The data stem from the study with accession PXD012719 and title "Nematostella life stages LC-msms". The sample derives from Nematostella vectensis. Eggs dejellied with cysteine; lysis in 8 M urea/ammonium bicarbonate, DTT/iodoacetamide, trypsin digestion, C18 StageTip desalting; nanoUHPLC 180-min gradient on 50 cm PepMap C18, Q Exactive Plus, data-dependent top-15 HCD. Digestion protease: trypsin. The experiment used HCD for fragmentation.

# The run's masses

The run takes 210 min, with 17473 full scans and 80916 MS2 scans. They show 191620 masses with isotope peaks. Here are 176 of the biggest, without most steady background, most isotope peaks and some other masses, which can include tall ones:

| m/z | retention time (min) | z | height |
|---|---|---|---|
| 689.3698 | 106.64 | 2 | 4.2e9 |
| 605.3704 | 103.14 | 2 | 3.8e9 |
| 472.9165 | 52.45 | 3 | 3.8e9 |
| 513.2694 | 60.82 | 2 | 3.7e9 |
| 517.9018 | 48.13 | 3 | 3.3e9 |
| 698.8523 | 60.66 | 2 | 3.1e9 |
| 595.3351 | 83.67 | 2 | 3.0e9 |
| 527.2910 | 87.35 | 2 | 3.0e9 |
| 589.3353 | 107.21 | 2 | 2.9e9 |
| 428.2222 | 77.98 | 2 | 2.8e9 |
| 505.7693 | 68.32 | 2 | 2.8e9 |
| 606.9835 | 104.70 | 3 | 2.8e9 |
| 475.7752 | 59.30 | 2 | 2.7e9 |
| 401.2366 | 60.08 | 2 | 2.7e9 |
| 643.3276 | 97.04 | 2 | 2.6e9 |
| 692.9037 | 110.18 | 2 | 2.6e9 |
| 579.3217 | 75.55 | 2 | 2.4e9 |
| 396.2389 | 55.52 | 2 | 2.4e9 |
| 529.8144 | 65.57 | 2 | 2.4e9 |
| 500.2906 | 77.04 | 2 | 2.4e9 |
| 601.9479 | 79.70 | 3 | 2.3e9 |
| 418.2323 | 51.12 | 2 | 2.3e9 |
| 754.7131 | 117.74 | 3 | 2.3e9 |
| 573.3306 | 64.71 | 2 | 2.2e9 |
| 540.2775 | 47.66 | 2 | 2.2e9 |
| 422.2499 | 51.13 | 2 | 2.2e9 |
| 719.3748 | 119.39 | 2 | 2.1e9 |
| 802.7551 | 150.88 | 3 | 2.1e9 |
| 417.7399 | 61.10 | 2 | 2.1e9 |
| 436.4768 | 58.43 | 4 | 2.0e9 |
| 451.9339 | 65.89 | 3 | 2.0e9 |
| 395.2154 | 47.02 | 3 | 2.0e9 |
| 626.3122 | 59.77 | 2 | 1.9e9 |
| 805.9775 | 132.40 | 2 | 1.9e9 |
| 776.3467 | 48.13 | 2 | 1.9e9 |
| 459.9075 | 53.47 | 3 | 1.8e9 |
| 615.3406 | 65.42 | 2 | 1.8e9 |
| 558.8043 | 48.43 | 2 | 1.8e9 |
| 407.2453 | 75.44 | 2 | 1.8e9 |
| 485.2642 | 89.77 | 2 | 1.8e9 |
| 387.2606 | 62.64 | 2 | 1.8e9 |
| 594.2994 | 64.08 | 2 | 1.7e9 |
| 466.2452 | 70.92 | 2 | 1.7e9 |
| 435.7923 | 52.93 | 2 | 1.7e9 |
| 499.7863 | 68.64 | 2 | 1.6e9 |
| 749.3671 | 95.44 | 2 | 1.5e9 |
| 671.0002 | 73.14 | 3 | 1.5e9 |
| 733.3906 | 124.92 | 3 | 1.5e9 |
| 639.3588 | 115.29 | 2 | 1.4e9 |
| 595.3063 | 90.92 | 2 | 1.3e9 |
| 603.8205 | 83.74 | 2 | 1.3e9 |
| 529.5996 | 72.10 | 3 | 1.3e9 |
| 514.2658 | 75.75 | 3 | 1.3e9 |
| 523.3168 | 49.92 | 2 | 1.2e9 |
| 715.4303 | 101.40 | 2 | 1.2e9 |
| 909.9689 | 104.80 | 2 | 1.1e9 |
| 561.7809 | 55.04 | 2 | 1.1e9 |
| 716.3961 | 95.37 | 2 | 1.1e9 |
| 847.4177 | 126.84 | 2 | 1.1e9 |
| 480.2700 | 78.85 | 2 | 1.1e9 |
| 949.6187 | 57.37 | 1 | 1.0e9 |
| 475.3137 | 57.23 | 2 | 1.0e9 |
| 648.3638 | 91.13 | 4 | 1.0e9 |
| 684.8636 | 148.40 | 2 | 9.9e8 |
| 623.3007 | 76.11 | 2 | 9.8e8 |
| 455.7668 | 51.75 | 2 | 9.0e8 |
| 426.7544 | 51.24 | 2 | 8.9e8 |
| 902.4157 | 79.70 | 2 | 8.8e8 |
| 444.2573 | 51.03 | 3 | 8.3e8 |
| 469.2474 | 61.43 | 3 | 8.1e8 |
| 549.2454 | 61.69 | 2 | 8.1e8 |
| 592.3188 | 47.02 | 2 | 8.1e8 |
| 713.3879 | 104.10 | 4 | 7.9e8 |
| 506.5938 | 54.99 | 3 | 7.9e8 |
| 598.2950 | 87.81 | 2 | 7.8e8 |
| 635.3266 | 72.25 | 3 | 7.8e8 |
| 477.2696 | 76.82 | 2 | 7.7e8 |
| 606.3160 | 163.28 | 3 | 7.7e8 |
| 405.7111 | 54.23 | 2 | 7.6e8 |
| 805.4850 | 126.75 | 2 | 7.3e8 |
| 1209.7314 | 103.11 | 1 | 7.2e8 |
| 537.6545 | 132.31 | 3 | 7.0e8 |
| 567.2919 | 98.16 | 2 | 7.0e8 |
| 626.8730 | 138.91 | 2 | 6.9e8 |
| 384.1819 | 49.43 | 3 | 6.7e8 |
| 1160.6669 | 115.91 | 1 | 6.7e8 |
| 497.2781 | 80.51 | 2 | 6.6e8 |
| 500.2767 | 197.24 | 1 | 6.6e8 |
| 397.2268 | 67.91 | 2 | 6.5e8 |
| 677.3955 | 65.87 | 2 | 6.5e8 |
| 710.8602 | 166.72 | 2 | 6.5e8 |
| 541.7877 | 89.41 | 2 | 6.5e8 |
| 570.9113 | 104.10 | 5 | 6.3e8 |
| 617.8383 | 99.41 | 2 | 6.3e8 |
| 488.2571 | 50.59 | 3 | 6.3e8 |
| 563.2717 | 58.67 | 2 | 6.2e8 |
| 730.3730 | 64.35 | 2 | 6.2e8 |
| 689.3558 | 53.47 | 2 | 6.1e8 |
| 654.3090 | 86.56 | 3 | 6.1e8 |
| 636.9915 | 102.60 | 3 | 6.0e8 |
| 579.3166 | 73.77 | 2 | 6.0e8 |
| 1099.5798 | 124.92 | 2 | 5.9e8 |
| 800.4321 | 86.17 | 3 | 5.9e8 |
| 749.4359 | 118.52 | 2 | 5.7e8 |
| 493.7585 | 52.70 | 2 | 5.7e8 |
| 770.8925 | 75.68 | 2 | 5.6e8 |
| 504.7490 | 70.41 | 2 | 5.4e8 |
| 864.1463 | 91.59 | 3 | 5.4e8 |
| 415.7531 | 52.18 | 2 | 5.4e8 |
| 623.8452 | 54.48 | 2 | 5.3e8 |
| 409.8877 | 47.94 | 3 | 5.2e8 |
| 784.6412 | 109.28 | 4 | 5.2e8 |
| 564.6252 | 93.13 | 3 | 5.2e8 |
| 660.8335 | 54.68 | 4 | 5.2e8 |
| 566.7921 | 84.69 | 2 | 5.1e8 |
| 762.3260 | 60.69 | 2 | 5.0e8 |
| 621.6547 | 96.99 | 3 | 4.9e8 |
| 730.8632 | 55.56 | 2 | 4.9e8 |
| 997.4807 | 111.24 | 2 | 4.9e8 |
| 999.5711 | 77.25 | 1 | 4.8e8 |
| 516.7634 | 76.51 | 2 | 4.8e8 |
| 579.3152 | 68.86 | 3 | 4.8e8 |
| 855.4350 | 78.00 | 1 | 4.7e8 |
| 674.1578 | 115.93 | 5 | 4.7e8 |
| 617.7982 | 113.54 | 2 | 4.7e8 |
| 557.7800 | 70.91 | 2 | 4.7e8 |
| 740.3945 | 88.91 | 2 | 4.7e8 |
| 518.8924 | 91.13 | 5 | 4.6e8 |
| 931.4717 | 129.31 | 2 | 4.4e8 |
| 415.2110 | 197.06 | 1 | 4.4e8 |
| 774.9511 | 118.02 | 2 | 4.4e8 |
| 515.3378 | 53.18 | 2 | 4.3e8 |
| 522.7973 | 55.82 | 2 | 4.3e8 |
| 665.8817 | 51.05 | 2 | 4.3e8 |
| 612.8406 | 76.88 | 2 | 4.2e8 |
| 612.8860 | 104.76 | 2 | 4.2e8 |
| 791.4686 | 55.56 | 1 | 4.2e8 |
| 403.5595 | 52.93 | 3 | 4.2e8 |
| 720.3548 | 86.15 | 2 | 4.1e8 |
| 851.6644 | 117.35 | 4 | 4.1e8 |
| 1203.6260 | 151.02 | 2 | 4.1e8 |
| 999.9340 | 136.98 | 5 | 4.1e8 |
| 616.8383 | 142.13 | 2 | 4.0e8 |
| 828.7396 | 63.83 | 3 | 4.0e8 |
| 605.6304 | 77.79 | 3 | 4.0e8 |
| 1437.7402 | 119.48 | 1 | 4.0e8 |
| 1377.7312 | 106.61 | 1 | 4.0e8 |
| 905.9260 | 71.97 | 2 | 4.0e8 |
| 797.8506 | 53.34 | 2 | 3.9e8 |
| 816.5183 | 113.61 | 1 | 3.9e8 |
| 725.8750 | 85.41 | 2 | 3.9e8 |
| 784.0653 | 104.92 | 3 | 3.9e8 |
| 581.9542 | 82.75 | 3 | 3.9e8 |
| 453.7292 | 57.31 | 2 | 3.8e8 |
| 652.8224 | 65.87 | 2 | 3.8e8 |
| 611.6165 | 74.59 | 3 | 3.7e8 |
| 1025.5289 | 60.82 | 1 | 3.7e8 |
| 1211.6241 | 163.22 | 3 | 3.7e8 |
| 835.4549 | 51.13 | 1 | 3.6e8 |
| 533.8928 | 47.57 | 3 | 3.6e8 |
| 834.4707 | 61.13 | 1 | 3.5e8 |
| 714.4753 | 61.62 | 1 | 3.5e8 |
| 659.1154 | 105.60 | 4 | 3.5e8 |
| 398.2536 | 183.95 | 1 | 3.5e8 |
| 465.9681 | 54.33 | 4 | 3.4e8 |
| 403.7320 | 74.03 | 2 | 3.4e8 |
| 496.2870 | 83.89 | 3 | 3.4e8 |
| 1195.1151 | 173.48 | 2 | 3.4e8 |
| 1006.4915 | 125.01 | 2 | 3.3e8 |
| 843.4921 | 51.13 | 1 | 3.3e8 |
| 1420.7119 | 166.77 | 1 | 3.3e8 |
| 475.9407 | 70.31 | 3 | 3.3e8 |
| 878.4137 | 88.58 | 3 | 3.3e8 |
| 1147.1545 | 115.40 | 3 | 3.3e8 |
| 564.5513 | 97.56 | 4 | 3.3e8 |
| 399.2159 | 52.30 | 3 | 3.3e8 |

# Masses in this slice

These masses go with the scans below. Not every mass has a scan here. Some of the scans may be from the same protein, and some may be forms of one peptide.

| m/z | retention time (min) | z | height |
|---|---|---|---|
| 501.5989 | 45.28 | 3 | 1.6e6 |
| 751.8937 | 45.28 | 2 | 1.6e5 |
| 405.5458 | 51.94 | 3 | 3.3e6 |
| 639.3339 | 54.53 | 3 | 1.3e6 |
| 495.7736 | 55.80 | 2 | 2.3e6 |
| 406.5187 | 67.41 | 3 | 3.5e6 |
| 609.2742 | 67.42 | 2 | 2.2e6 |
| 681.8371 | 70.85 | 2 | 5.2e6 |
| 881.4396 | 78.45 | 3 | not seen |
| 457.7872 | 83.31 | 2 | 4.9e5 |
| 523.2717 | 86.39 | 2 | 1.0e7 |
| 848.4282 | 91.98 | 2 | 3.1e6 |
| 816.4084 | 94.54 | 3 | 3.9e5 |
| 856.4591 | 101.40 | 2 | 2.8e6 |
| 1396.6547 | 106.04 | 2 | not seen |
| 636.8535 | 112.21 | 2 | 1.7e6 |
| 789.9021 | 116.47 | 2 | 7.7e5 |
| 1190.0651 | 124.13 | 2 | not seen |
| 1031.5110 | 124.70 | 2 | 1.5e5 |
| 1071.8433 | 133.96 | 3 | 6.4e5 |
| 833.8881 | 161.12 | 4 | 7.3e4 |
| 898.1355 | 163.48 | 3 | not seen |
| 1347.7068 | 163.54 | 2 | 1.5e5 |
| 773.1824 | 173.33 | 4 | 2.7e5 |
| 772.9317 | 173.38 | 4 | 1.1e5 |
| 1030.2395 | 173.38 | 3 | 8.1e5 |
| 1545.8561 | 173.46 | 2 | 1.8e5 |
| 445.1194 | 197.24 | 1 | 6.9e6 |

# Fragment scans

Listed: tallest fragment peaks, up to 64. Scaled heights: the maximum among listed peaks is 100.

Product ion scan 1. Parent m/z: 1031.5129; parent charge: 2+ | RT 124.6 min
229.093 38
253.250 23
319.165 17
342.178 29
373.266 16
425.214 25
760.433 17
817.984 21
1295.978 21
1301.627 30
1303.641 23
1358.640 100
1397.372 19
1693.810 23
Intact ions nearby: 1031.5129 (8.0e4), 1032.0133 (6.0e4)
Fragment annotation: y3 319.165 | y12 1301.627 | y13 1358.640 | b2 229.093 | b3 342.178 | b4-H2O 425.214
Peptide candidates: {"NNITFIGPPAEAMWSLGDK via the M+1 peak": "fairly high"}

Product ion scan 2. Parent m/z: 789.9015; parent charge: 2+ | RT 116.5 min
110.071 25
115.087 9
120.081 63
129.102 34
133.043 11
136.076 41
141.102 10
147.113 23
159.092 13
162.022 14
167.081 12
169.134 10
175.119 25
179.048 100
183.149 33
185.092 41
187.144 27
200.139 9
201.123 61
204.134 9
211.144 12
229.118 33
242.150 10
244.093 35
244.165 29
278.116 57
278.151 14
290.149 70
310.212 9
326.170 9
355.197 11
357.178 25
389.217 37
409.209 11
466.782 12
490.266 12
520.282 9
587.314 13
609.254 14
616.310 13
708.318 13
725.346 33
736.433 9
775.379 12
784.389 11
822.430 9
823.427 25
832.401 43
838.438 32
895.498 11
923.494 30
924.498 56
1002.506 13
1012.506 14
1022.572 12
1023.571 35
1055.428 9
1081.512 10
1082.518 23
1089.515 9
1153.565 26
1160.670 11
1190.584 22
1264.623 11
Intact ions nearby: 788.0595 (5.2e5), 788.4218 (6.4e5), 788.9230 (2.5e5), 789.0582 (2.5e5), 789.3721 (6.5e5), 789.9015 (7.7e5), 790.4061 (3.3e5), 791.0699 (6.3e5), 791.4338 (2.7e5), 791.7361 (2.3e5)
Fragment annotation: y1 147.113 | y2 244.165 | y6 587.314 | y8 775.379 | y9 832.401 | y11 1002.506 | y13 1190.584 | b2 290.149 | b3 389.217 | b4 490.266 | y1-H2O 129.102 | y3-NH3 355.197 | b6-H2O 616.310 | a1 115.087 | F immonium 120.081
Peptide candidates: {"[+43.0058]-VFVTSGLGGMSGAQPK": "fairly high"}

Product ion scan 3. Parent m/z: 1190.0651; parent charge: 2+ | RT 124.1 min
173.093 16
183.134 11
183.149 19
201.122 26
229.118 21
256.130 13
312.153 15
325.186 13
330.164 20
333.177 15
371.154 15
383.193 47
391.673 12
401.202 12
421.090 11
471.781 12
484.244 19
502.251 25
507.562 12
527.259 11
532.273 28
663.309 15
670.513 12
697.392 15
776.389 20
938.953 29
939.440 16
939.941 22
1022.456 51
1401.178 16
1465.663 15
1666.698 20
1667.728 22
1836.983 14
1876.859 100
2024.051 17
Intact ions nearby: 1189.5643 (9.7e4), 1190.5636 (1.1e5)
Fragment annotation: y3 333.177 | y5 532.273 | y6 663.309 | y7 776.389 | y9 1022.456 | y13 1465.663 | y17 1876.859 | y17++ 938.953 | b2 229.118 | b3 330.164 | b4 401.202 | b5 502.251 | b3-H2O 312.153 | b4-H2O 383.193 | b5-H2O 484.244 | a2 201.122 | TA internal 173.093 | PIN internal 325.186
Peptide candidates: {"DLTATPINSSEQVMDLMAQGEK via the M+1 peak": "fairly high"}

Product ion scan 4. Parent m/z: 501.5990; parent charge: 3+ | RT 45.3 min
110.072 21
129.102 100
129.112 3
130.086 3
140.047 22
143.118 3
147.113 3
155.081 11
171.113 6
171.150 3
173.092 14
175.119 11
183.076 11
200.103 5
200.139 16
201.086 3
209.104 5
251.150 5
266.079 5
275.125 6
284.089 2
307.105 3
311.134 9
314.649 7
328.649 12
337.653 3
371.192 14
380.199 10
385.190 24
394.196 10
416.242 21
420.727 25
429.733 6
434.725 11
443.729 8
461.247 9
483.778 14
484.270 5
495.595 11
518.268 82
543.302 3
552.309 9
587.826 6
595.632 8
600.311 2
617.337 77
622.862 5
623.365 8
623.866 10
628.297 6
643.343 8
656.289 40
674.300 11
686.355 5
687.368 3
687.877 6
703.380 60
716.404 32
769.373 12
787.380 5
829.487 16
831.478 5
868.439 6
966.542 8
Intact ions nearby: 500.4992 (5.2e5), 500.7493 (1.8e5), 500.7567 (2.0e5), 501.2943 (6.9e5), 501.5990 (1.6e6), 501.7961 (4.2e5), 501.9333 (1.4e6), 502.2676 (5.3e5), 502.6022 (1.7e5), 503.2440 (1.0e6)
Fragment annotation: y1 175.119 | y4 461.247 | y5 518.268 | y6 617.337 | y7 716.404 | y8 829.487 | y9 966.542 | y9++ 483.778 | y10++ 552.309 | y11++ 587.826 | y13++ 687.368 | b2 201.086 | b6 674.300 | b6++ 337.653 | b7 787.380 | b7++ 394.196 | b8++ 443.729 | y6-NH3 600.311 | y10-H2O++ 543.302 | y12-NH3++ 643.343 | b2-H2O 183.076 | b3-H2O 311.134 | b6-H2O 656.289 | b6-H2O++ 328.649 | b7-H2O 769.373 | b7-H2O++ 385.190 | b8-H2O 868.439 | b8-H2O++ 434.725 | a2 173.092 | prec-H2O+++ 495.595 | AQ internal 200.103 | AH internal 209.104 | HL internal 251.150 | HH internal 275.125 | H immonium 110.072 | R immonium 129.112
Peptide candidates: {"EAQAHHLVVGSQAR": "high"}

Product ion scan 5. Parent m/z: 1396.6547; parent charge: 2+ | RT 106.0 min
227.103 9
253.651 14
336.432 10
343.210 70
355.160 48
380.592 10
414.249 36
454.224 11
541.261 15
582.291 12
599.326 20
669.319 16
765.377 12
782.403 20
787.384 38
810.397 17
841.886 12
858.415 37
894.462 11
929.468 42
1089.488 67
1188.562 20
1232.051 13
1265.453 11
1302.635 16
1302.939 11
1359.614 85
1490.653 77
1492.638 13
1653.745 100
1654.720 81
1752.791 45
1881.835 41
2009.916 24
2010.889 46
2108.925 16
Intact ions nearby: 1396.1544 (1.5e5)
Fragment annotation: y3 343.210 | y4 414.249 | y6 599.326 | y8 787.384 | y9 858.415 | y10 929.468 | y11 1089.488 | y12 1188.562 | y14 1359.614 | y15 1490.653 | y16 1653.745 | y17 1752.791 | y18 1881.835 | y19 2009.916 | y20 2108.925 | y23++ 1232.051 | b8 782.403 | y6-NH3 582.291 | b8-NH3 765.377 | PE internal 227.103 | PEQ internal 355.160
Peptide candidates: {"AGISPEQVQEVYMGNVC[+57.0215]AAGMGQAPAR via the M+1 peak": "high"}

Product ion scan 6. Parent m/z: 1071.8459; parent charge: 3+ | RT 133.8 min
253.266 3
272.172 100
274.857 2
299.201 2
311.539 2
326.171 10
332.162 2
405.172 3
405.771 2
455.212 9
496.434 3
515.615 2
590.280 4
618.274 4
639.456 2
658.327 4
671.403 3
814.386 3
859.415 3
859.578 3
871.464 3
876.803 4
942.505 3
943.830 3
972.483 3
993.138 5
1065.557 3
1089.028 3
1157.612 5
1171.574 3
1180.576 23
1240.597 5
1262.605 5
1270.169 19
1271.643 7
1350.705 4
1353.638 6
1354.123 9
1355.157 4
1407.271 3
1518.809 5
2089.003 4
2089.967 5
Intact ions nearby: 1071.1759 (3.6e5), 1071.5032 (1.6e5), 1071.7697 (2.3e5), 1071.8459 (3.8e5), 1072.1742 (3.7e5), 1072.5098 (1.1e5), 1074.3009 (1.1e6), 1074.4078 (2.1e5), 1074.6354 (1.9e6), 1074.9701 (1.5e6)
Fragment annotation: y2 272.172 | y7 859.415 | y8 972.483 | y10 1240.597 | y21++ 1180.576 | y26+++ 993.138 | b3 332.162 | y11-H2O 1353.638 | y21-H2O++ 1171.574 | PID internal 326.171 | PIDE internal 455.212 | PIDEY internal 618.274
Peptide candidates: {"AYPIDEYPAQTHQAAAIMHMIMNNLDPR via the M+2 peak": "low"}

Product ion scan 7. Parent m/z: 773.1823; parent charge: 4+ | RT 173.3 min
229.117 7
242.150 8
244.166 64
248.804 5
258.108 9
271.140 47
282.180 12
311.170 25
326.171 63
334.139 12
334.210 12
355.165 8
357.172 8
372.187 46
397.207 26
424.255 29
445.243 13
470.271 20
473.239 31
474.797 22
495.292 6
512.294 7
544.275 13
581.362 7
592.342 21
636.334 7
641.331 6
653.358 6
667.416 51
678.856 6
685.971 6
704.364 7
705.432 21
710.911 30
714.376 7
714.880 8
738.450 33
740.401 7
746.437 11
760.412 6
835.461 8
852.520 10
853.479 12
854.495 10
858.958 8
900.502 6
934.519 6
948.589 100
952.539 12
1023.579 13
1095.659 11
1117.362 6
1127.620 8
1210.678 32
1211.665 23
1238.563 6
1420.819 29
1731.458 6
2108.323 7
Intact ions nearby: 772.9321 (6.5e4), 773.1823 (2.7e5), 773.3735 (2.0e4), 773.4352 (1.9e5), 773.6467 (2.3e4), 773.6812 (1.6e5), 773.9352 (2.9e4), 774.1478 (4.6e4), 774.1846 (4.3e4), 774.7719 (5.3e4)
Fragment annotation: y2 244.166 | y7 667.416 | y7++ 334.210 | y8 738.450 | y10 948.589 | y10++ 474.797 | y11 1095.659 | y12 1210.678 | y14 1420.819 | y14++ 710.911 | y15++ 746.437 | b3 271.140 | b4 372.187 | b7 653.358 | b8 740.401 | b9 853.479 | b10 952.539 | b11 1023.579 | b4-NH3 355.165 | b7-NH3 636.334 | b9-H2O 835.461 | b10-H2O 934.519 | ID internal 229.117 | AAV internal 242.150 | ADA internal 258.108 | PLA internal 282.180 | APAA internal 311.170 | PID internal 326.171 | FAD internal 334.139 | APID internal 397.207 | PAAAI internal 424.255 | PIDF internal 473.239 | PLASIV internal 581.362
Peptide candidates: {"NGVTPLASIVAFADAAVAPIDFPIAPAAAIPK via the M+1 peak": "fairly high"}

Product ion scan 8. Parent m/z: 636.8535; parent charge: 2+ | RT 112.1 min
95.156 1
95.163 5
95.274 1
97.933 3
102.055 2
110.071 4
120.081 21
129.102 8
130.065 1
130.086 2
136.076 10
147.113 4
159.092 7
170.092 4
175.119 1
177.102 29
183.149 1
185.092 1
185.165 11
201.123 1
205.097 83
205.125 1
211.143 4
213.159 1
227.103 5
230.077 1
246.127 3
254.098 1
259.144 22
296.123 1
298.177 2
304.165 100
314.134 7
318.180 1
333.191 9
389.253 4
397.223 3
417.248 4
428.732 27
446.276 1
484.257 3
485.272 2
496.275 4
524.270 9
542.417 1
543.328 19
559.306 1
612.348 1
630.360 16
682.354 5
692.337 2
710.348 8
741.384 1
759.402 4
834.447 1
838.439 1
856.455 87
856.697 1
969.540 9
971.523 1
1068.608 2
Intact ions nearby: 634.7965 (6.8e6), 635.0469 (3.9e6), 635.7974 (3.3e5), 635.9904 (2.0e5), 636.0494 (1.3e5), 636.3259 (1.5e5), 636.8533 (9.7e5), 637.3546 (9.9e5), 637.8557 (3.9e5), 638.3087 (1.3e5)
Fragment annotation: y1 147.113 | y2 333.191 | y3 446.276 | y4 543.328 | y5 630.360 | y6 759.402 | y7 856.455 | y7++ 428.732 | y8 969.540 | y8++ 485.272 | y9 1068.608 | b2 205.097 | b3 304.165 | b4 417.248 | y1-H2O 129.102 | y1-NH3 130.086 | y5-H2O 612.348 | y7-H2O 838.439 | a2 177.102 | a4 389.253 | IP-CO internal 183.149 | SP internal 185.092 | VI-CO internal 185.165 | IP internal 211.143 | VI internal 213.159 | PE internal 227.103 | PES-H2O internal 296.123 | SPL internal 298.177 | PES internal 314.134 | PLW internal 397.223 | SPLW internal 484.257 | PESPL internal 524.270 | PESPLW internal 710.348 | E immonium 102.055 | F immonium 120.081 | W immonium 159.092
Peptide candidates: {"GFVIPESPLWK": "high"}

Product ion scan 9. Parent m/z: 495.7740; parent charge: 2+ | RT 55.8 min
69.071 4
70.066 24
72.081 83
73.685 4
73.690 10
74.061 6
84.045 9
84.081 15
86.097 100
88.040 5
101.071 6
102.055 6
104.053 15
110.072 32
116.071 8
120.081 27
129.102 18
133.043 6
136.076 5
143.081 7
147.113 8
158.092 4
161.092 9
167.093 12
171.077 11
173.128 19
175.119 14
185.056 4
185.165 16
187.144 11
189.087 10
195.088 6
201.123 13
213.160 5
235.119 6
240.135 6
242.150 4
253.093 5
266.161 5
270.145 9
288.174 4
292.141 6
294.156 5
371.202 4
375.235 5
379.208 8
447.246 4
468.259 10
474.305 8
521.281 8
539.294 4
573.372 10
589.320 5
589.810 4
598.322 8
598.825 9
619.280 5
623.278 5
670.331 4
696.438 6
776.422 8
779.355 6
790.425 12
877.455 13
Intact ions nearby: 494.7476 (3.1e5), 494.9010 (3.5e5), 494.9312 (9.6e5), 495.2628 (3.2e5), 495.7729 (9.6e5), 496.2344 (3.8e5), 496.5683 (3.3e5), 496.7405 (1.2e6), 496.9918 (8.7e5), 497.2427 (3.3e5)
Fragment annotation: y1 175.119 | y3 375.235 | y4 474.305 | y5 573.372 | y7 790.425 | y8 877.455 | b2 201.123 | y1-NH3 158.092 | b3-H2O 240.135 | a2 173.128 | V immonium 72.081 | L/I immonium 86.097 | C(cam) immonium 133.043
Peptide candidates: {"ISGC[+57.0215]VVLSR": "high"}

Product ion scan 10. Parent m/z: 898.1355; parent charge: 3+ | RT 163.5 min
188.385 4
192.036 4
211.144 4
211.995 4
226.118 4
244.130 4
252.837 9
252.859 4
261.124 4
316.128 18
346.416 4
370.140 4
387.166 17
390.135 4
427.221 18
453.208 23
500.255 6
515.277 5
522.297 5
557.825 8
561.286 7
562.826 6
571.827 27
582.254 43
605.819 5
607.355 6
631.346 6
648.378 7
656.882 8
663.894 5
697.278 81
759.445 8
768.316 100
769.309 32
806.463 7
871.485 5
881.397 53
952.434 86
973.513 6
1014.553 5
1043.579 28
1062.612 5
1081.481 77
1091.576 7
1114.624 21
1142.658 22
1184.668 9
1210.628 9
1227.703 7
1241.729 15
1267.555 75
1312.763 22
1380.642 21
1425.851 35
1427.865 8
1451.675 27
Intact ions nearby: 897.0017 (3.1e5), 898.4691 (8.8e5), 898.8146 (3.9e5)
Fragment annotation: y3 453.208 | y4 582.254 | y5 697.278 | y6 768.316 | y7 881.397 | y8 952.434 | y9 1081.481 | y10 1267.555 | y11 1380.642 | y12 1451.675 | b7 759.445 | b10 1043.579 | b10++ 522.297 | b11 1142.658 | b11++ 571.827 | b12 1241.729 | b13 1312.763 | b13++ 656.882 | b14 1425.851 | b15++ 806.463 | b11-H2O++ 562.826 | b13-NH3++ 648.378 | PL internal 211.144 | WE internal 316.128 | WEA internal 387.166 | PLSIGY internal 631.346
Peptide candidates: {"KPLSIGYLGNVVALWEALADEYDR": "high"}

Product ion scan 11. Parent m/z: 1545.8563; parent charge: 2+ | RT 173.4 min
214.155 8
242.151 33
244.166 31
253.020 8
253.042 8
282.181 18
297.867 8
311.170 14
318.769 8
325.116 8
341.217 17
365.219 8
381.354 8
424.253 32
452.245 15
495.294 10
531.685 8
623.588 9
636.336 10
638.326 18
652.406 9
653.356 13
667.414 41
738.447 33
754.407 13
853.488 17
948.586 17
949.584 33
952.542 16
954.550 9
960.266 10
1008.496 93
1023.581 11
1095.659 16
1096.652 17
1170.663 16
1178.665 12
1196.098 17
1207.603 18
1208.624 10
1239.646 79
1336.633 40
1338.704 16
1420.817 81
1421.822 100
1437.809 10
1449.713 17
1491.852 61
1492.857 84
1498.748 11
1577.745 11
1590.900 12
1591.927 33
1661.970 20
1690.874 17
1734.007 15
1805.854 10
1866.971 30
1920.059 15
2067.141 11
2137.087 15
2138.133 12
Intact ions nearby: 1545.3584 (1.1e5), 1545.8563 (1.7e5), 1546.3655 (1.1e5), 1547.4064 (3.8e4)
Fragment annotation: y2 244.166 | y7 667.414 | y8 738.447 | y10 948.586 | y11 1095.659 | y14 1420.817 | y15 1491.852 | y16 1590.900 | y17 1661.970 | b7 653.356 | b9 853.488 | b10 952.542 | b11 1023.581 | b12 1170.663 | b7-NH3 636.336 | b14-H2O 1338.704 | AAV internal 242.151 | PLA internal 282.181 | APAA internal 311.170 | PAAAI internal 424.253 | y10 isotope 949.584 | y14 isotope 1421.822 | y15 isotope 1492.857
Peptide candidates: {"NGVTPLASIVAFADAAVAPIDFPIAPAAAIPK via the M+2 peak": "fairly high"}

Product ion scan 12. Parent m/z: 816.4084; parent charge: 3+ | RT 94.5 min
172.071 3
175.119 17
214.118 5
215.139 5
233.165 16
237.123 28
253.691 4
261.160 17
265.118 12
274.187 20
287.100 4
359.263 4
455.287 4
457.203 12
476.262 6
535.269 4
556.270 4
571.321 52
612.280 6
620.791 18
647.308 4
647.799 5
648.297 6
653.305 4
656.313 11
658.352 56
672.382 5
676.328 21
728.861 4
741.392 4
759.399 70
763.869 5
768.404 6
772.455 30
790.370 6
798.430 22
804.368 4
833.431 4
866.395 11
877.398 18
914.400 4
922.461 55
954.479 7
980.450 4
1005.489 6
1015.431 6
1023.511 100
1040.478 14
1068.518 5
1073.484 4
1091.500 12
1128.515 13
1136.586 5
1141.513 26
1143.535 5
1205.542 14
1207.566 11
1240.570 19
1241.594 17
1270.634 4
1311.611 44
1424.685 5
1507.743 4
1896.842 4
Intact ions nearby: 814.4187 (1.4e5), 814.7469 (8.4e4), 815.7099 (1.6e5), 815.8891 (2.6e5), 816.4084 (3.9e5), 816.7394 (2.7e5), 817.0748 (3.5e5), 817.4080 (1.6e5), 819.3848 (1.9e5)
Fragment annotation: y1 175.119 | y2 274.187 | y5 571.321 | y6 658.352 | y7 759.399 | y8 922.461 | y9 1023.511 | y10 1136.586 | b2 261.160 | b6 768.404 | b7 954.479 | b8 1068.518 | b10 1240.570 | b10++ 620.791 | b11 1311.611 | b11++ 656.313 | b12 1424.685 | y7-H2O 741.392 | y9-H2O 1005.489 | b10-NH3++ 612.280 | b11-H2O++ 647.308 | b11-NH3++ 647.799 | b13-H2O 1507.743 | a2 233.165 | NG internal 172.071 | IT internal 215.139 | TY-CO internal 237.123 | TY internal 265.118 | NGD internal 287.100 | b11-NH3++ isotope 648.297
Peptide candidates: {"FLIEHQWNGDAITYTSPAEVR": "high"}

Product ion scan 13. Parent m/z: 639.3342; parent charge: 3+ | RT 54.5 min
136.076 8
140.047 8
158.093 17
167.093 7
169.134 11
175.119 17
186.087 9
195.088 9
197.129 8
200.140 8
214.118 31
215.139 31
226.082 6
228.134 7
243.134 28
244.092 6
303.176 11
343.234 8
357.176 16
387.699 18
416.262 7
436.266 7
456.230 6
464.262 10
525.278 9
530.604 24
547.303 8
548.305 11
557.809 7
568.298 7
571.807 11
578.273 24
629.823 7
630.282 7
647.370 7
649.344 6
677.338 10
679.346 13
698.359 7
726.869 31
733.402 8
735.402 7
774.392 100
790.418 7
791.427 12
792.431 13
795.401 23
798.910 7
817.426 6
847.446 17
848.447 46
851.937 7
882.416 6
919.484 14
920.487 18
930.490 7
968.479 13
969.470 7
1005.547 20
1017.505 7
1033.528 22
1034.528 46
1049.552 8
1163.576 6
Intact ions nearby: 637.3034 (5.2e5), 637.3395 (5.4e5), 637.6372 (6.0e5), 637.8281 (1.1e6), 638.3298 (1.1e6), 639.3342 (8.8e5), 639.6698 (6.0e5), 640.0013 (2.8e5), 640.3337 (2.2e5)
Fragment annotation: y1 175.119 | y3 303.176 | y6 578.273 | y7 677.338 | y8 774.392 | y8++ 387.699 | y9++ 456.230 | y10 968.479 | y15++ 698.359 | y16++ 726.869 | y17++ 795.401 | y17+++ 530.604 | y18++ 851.937 | y18+++ 568.298 | b2 214.118 | b4 464.262 | b7 649.344 | b11 1005.547 | b12++ 571.807 | y1-NH3 158.093 | b9-H2O 817.426 | b17-NH3++ 798.910 | a4 436.266 | HG-CO internal 167.093 | PV-CO internal 169.134 | GGA internal 186.087 | HG internal 195.088 | PV internal 197.129 | NI-CO internal 200.140 | NI internal 228.134
Peptide candidates: {"VNIHGGAVSIGHPVGMSGAR": "high"}

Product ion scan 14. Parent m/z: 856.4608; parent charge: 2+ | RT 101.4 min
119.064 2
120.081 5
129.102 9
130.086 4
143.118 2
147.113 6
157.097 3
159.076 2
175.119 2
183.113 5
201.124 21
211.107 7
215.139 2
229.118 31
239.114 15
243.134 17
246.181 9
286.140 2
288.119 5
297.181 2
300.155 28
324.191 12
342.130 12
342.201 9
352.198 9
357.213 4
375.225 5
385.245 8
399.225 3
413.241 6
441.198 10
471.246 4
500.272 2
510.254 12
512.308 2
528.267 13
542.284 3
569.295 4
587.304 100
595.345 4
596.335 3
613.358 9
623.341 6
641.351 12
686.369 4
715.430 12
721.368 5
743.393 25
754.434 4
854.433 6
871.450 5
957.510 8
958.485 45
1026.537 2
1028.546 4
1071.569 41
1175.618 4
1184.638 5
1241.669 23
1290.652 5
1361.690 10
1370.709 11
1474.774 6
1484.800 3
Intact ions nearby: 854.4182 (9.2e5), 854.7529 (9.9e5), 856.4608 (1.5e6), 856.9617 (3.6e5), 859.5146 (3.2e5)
Fragment annotation: y1 147.113 | y2 246.181 | y3 375.225 | y5 587.304 | y6 686.369 | y7 743.393 | y8 871.450 | y9 958.485 | y10 1071.569 | y12 1241.669 | y13 1370.709 | b2 229.118 | b3 342.201 | b4 471.246 | b5 528.267 | b6 641.351 | b7 754.434 | b10 1026.537 | y1-H2O 129.102 | y1-NH3 130.086 | y3-H2O 357.213 | y5-H2O 569.295 | y8-NH3 854.433 | b2-H2O 211.107 | b3-H2O 324.191 | b5-H2O 510.254 | b6-H2O 623.341 | a2 201.124 | a5 500.272 | a6 613.358 | GV internal 157.097 | LE-CO internal 215.139 | LE internal 243.134 | LEG internal 300.155 | PDE internal 342.130 | VLEG internal 399.225 | LEGI internal 413.241 | VPDE internal 441.198
Peptide candidates: {"EVLEGIISQGVPDEVK": "high"}

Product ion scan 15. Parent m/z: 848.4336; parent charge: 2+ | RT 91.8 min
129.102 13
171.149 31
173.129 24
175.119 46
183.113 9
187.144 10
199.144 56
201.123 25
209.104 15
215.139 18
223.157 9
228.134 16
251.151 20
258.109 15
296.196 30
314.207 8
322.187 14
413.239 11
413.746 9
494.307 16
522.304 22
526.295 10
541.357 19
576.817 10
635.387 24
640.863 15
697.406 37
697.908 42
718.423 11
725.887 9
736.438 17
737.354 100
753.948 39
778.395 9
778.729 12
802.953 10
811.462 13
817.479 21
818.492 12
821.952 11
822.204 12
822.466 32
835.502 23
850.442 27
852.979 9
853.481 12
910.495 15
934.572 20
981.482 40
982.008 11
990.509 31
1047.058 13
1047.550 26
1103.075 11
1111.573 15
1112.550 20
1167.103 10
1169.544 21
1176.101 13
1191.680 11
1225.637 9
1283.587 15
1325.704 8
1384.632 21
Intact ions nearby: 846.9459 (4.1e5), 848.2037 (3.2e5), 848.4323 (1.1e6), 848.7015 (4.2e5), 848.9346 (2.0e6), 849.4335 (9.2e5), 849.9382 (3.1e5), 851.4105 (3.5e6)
Fragment annotation: y1 175.119 | y6 737.354 | y7 850.442 | y8 981.482 | y10 1169.544 | y11 1283.587 | y12 1384.632 | b2 199.144 | a2 171.149 | VIT-H2O internal 296.196 | VIT internal 314.207
Peptide candidates: {"VVITNGMMIPNYSTR": "high"}

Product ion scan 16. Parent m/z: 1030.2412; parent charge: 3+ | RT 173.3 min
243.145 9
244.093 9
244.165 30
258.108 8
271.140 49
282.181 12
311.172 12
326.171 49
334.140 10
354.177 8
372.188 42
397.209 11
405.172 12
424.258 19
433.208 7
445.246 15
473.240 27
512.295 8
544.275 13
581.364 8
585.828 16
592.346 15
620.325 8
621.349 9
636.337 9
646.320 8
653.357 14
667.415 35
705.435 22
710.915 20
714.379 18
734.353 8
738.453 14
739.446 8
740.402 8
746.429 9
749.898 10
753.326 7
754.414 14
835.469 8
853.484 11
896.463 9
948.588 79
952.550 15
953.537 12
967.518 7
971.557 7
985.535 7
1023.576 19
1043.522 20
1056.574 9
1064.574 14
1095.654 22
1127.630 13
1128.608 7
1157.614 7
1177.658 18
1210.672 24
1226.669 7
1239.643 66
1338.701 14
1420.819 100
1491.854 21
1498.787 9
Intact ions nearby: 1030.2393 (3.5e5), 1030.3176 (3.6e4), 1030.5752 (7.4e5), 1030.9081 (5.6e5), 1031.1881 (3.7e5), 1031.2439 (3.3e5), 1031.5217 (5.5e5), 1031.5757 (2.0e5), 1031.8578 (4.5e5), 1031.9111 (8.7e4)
Fragment annotation: y2 244.165 | y7 667.415 | y8 738.453 | y10 948.588 | y11 1095.654 | y12 1210.672 | y14 1420.819 | y14++ 710.915 | y15 1491.854 | y15++ 746.429 | b3 271.140 | b4 372.188 | b7 653.357 | b8 740.402 | b9 853.484 | b10 952.550 | b11 1023.576 | b16 1498.787 | b4-H2O 354.177 | b7-NH3 636.337 | b9-H2O 835.469 | b14-H2O 1338.701 | a3 243.145 | ADA internal 258.108 | PLA internal 282.181 | APAA internal 311.172 | PID internal 326.171 | FAD internal 334.140 | APID internal 397.209 | PAAAI internal 424.258 | PIDF internal 473.240 | PLASIV internal 581.364
Peptide candidates: {"NGVTPLASIVAFADAAVAPIDFPIAPAAAIPK": "high"}

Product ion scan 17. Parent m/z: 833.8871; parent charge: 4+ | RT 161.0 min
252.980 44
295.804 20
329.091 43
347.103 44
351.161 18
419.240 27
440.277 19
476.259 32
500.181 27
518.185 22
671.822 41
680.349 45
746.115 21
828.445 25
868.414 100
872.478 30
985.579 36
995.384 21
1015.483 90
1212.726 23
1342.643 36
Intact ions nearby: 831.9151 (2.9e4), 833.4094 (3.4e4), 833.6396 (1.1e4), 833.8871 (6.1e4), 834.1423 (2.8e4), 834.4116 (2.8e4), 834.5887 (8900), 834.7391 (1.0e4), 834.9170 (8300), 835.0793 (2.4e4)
Fragment annotation: y3 419.240 | y4 476.259 | y6 680.349 | y8 868.414 | y9 1015.483 | b3 347.103 | b3-H2O 329.091
Peptide candidates: {"EGC[+57.0215]LPGTFIHPSYVQDIMGDVFGMGFGPFR via the M+1 peak": "low", "EGC[+57.0215]LPGTFIHPSYVQ[+0.9840]DIMGDVFGMGFGPFR": "very low"}
Deamidation and a 13C precursor both add about 1 Da.

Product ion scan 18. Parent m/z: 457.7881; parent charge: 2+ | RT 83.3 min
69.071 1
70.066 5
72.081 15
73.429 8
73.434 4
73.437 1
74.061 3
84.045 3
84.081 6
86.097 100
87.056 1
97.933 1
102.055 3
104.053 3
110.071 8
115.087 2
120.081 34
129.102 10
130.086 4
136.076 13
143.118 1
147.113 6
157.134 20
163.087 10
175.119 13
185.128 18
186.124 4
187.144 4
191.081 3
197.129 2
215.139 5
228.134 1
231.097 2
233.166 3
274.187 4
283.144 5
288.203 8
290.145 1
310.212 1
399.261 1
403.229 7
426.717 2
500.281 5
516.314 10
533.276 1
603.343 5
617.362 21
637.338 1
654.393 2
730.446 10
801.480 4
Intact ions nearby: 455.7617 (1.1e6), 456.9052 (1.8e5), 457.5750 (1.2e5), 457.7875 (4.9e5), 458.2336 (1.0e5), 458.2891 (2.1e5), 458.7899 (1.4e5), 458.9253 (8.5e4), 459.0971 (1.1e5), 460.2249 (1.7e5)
Fragment annotation: y1 175.119 | y2 290.145 | y3 403.229 | y4 516.314 | y5 617.362 | y6 730.446 | y7 801.480 | b2 185.128 | b4 399.261 | a2 157.134 | IT-CO internal 187.144 | IT-H2O internal 197.129 | IT internal 215.139 | T immonium 74.061 | L/I immonium 86.097
Peptide candidates: {"LAITLIDR": "high"}

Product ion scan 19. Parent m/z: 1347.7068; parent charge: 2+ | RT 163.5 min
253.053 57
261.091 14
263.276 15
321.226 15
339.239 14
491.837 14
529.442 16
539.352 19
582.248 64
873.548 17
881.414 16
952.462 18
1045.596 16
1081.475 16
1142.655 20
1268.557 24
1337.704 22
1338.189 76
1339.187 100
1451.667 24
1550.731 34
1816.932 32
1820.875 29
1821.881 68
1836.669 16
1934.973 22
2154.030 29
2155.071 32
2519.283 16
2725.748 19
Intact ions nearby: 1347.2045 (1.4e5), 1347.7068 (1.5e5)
Fragment annotation: y4 582.248 | y7 881.414 | y9 1081.475 | y12 1451.667 | y13 1550.731 | y16 1820.875 | y19 2154.030 | b3 339.239 | b5 539.352 | b11 1142.655 | b3-H2O 321.226 | prec-H2O++ 1337.704 | prec-NH3++ 1338.189 | y16 isotope 1821.881
Peptide candidates: {"KPLSIGYLGNVVALWEALADEYDR via the M+2 peak": "fairly high"}

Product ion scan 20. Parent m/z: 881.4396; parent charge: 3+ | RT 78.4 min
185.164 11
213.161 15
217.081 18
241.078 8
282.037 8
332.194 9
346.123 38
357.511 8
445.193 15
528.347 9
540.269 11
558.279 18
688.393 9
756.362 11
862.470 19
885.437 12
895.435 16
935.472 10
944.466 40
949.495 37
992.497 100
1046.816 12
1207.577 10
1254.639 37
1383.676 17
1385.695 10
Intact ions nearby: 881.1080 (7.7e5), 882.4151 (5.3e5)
Fragment annotation: y3 332.194 | y7 756.362 | y18++ 895.435 | y20++ 992.497 | b2 213.161 | b5 558.279 | b5-H2O 540.269 | a2 185.164 | SEE internal 346.123 | VSEE internal 445.193
Peptide candidates: {"LVSEEVPPPAAGTAHDISLSSSYNAK via the M+2 peak": "low"}

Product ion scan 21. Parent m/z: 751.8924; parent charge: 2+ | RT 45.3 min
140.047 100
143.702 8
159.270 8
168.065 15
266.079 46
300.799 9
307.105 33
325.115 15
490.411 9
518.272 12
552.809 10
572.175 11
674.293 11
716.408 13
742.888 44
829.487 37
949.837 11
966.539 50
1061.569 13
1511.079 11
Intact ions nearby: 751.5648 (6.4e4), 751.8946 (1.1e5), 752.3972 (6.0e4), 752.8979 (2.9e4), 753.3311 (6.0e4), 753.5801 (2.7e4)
The same neutral mass as scan 4, at another charge and at about the same time. Shared peaks include that scan's b6, y5, y7, y8 and y9.
Fragment annotation: y5 518.272 | y7 716.408 | y8 829.487 | y9 966.539 | b6 674.293 | prec-H2O++ 742.888
Peptide candidates: {"EAQAHHLVVGSQAR": "fairly high"}

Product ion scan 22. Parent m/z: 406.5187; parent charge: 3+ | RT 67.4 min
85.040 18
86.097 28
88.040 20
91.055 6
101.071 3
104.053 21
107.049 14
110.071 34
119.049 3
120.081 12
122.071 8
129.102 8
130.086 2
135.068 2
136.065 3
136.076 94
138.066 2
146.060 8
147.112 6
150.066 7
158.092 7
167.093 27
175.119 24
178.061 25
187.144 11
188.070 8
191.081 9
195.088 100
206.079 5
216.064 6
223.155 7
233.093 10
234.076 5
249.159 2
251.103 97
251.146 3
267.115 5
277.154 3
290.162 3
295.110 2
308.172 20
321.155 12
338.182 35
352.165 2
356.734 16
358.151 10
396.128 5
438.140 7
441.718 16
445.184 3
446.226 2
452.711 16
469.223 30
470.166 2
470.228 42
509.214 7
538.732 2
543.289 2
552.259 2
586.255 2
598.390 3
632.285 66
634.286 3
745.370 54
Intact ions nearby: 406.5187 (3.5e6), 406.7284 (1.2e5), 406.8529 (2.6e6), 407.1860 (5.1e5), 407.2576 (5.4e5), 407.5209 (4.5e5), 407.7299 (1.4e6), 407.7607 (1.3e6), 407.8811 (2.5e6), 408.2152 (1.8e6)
Fragment annotation: y1 175.119 | y2 338.182 | y3 469.223 | y4 632.285 | y5 745.370 | y6++ 441.718 | y7++ 470.228 | y1-NH3 158.092 | y2-NH3 321.155 | a1 88.040 | a2 251.103 | GH-CO internal 167.093 | GH internal 195.088 | IY-CO internal 249.159 | YM-CO internal 267.115 | IY internal 277.154 | YM internal 295.110 | GHI internal 308.172 | YGH internal 358.151 | L/I immonium 86.097 | M immonium 104.053 | H immonium 110.071 | Y immonium 136.076
Peptide candidates: {"DYGHIYMYR": "high"}

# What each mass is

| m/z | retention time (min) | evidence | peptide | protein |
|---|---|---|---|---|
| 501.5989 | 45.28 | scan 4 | EAQAHHLVVGSQAR | Urocanate hydratase (A7RNH9) |
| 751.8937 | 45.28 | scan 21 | EAQAHHLVVGSQAR | Urocanate hydratase (A7RNH9) |
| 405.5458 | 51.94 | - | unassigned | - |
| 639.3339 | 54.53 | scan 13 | VNIHGGAVSIGHPVGMSGAR | acetyl-CoA C-acetyltransferase (A7RPB4) |
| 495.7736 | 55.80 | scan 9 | ISGC[+57.0215]VVLSR | Urocanate hydratase (A7RNH9) |
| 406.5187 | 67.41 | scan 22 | DYGHIYMYR | Urocanate hydratase (A7RNH9) |
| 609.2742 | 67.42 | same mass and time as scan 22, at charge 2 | DYGHIYMYR | Urocanate hydratase (A7RNH9) |
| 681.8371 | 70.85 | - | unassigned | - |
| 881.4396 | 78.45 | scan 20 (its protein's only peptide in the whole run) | LVSEEVPPPAAGTAHDISLSSSYNAK via the M+2 peak (uncertain) | Centromere-associated protein E (A7SY31), if the peptide is right (rests on one peptide) |
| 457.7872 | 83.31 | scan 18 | LAITLIDR | Acetyl-CoA carboxylase (A7RXZ3) |
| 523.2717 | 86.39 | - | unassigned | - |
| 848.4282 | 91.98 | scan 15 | VVITNGMMIPNYSTR | Urocanate hydratase (A7RNH9) |
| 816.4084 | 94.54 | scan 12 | FLIEHQWNGDAITYTSPAEVR | Carbohydrate-binding domain-containing protein (A7SC99) |
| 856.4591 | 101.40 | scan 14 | EVLEGIISQGVPDEVK | Urocanate hydratase (A7RNH9) |
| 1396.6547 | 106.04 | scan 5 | AGISPEQVQEVYMGNVC[+57.0215]AAGMGQAPAR via the M+1 peak | acetyl-CoA C-acetyltransferase (A7RPB4) |
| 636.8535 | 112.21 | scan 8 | GFVIPESPLWK | Carbohydrate-binding domain-containing protein (A7SC99) |
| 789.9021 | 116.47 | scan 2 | [+43.0058]-VFVTSGLGGMSGAQPK | Urocanate hydratase (A7RNH9) |
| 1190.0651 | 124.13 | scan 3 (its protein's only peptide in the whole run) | DLTATPINSSEQVMDLMAQGEK via the M+1 peak | Centromere-associated protein E (A7SY31) (rests on one peptide) |
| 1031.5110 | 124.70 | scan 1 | NNITFIGPPAEAMWSLGDK via the M+1 peak | Acetyl-CoA carboxylase (A7RXZ3) |
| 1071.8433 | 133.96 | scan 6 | AYPIDEYPAQTHQAAAIMHMIMNNLDPR via the M+2 peak (uncertain) | Urocanate hydratase (A7RNH9), if the peptide is right |
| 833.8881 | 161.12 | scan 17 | EGC[+57.0215]LPGTFIHPSYVQDIMGDVFGMGFGPFR via the M+1 peak (only a guess) | Urocanate hydratase (A7RNH9), if the peptide is right |
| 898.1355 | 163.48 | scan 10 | KPLSIGYLGNVVALWEALADEYDR | Urocanate hydratase (A7RNH9) |
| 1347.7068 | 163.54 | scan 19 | KPLSIGYLGNVVALWEALADEYDR via the M+2 peak | Urocanate hydratase (A7RNH9) |
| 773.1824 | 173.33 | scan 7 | NGVTPLASIVAFADAAVAPIDFPIAPAAAIPK via the M+1 peak | acetyl-CoA C-acetyltransferase (A7RPB4) |
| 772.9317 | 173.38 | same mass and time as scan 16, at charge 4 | NGVTPLASIVAFADAAVAPIDFPIAPAAAIPK | acetyl-CoA C-acetyltransferase (A7RPB4) |
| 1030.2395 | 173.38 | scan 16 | NGVTPLASIVAFADAAVAPIDFPIAPAAAIPK | acetyl-CoA C-acetyltransferase (A7RPB4) |
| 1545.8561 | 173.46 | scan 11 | NGVTPLASIVAFADAAVAPIDFPIAPAAAIPK via the M+2 peak | acetyl-CoA C-acetyltransferase (A7RPB4) |
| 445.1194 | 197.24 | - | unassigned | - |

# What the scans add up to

- Scans 1 and 18: 2 peptides of Acetyl-CoA carboxylase (NEMVEDRAFT_v1g20079, A7RXZ3). These scans cover residues 124-142 and 943-950 of its 1093 residues.
- Scans 2, 4, 9, 10, 14, 15, 19, 21 and 22: 7 peptides of Urocanate hydratase (NEMVEDRAFT_v1g239590, A7RNH9). These scans cover residues 70-78, 174-188, 243-258, 308-331, 470-485, 497-510 and 535-543 of its 676 residues. Scans 6 and 17 may belong here too.
- Scans 5, 7, 11, 13 and 16: 3 peptides of acetyl-CoA C-acetyltransferase (NEMVEDRAFT_v1g239738, A7RPB4). These scans cover residues 42-68, 268-299 and 338-357 of its 391 residues.
- Scans 8 and 12: 2 peptides of Carbohydrate-binding domain-containing protein (NEMVEDRAFT_v1g113088, A7SC99). These scans cover residues 17-37 and 195-205 of its 208 residues.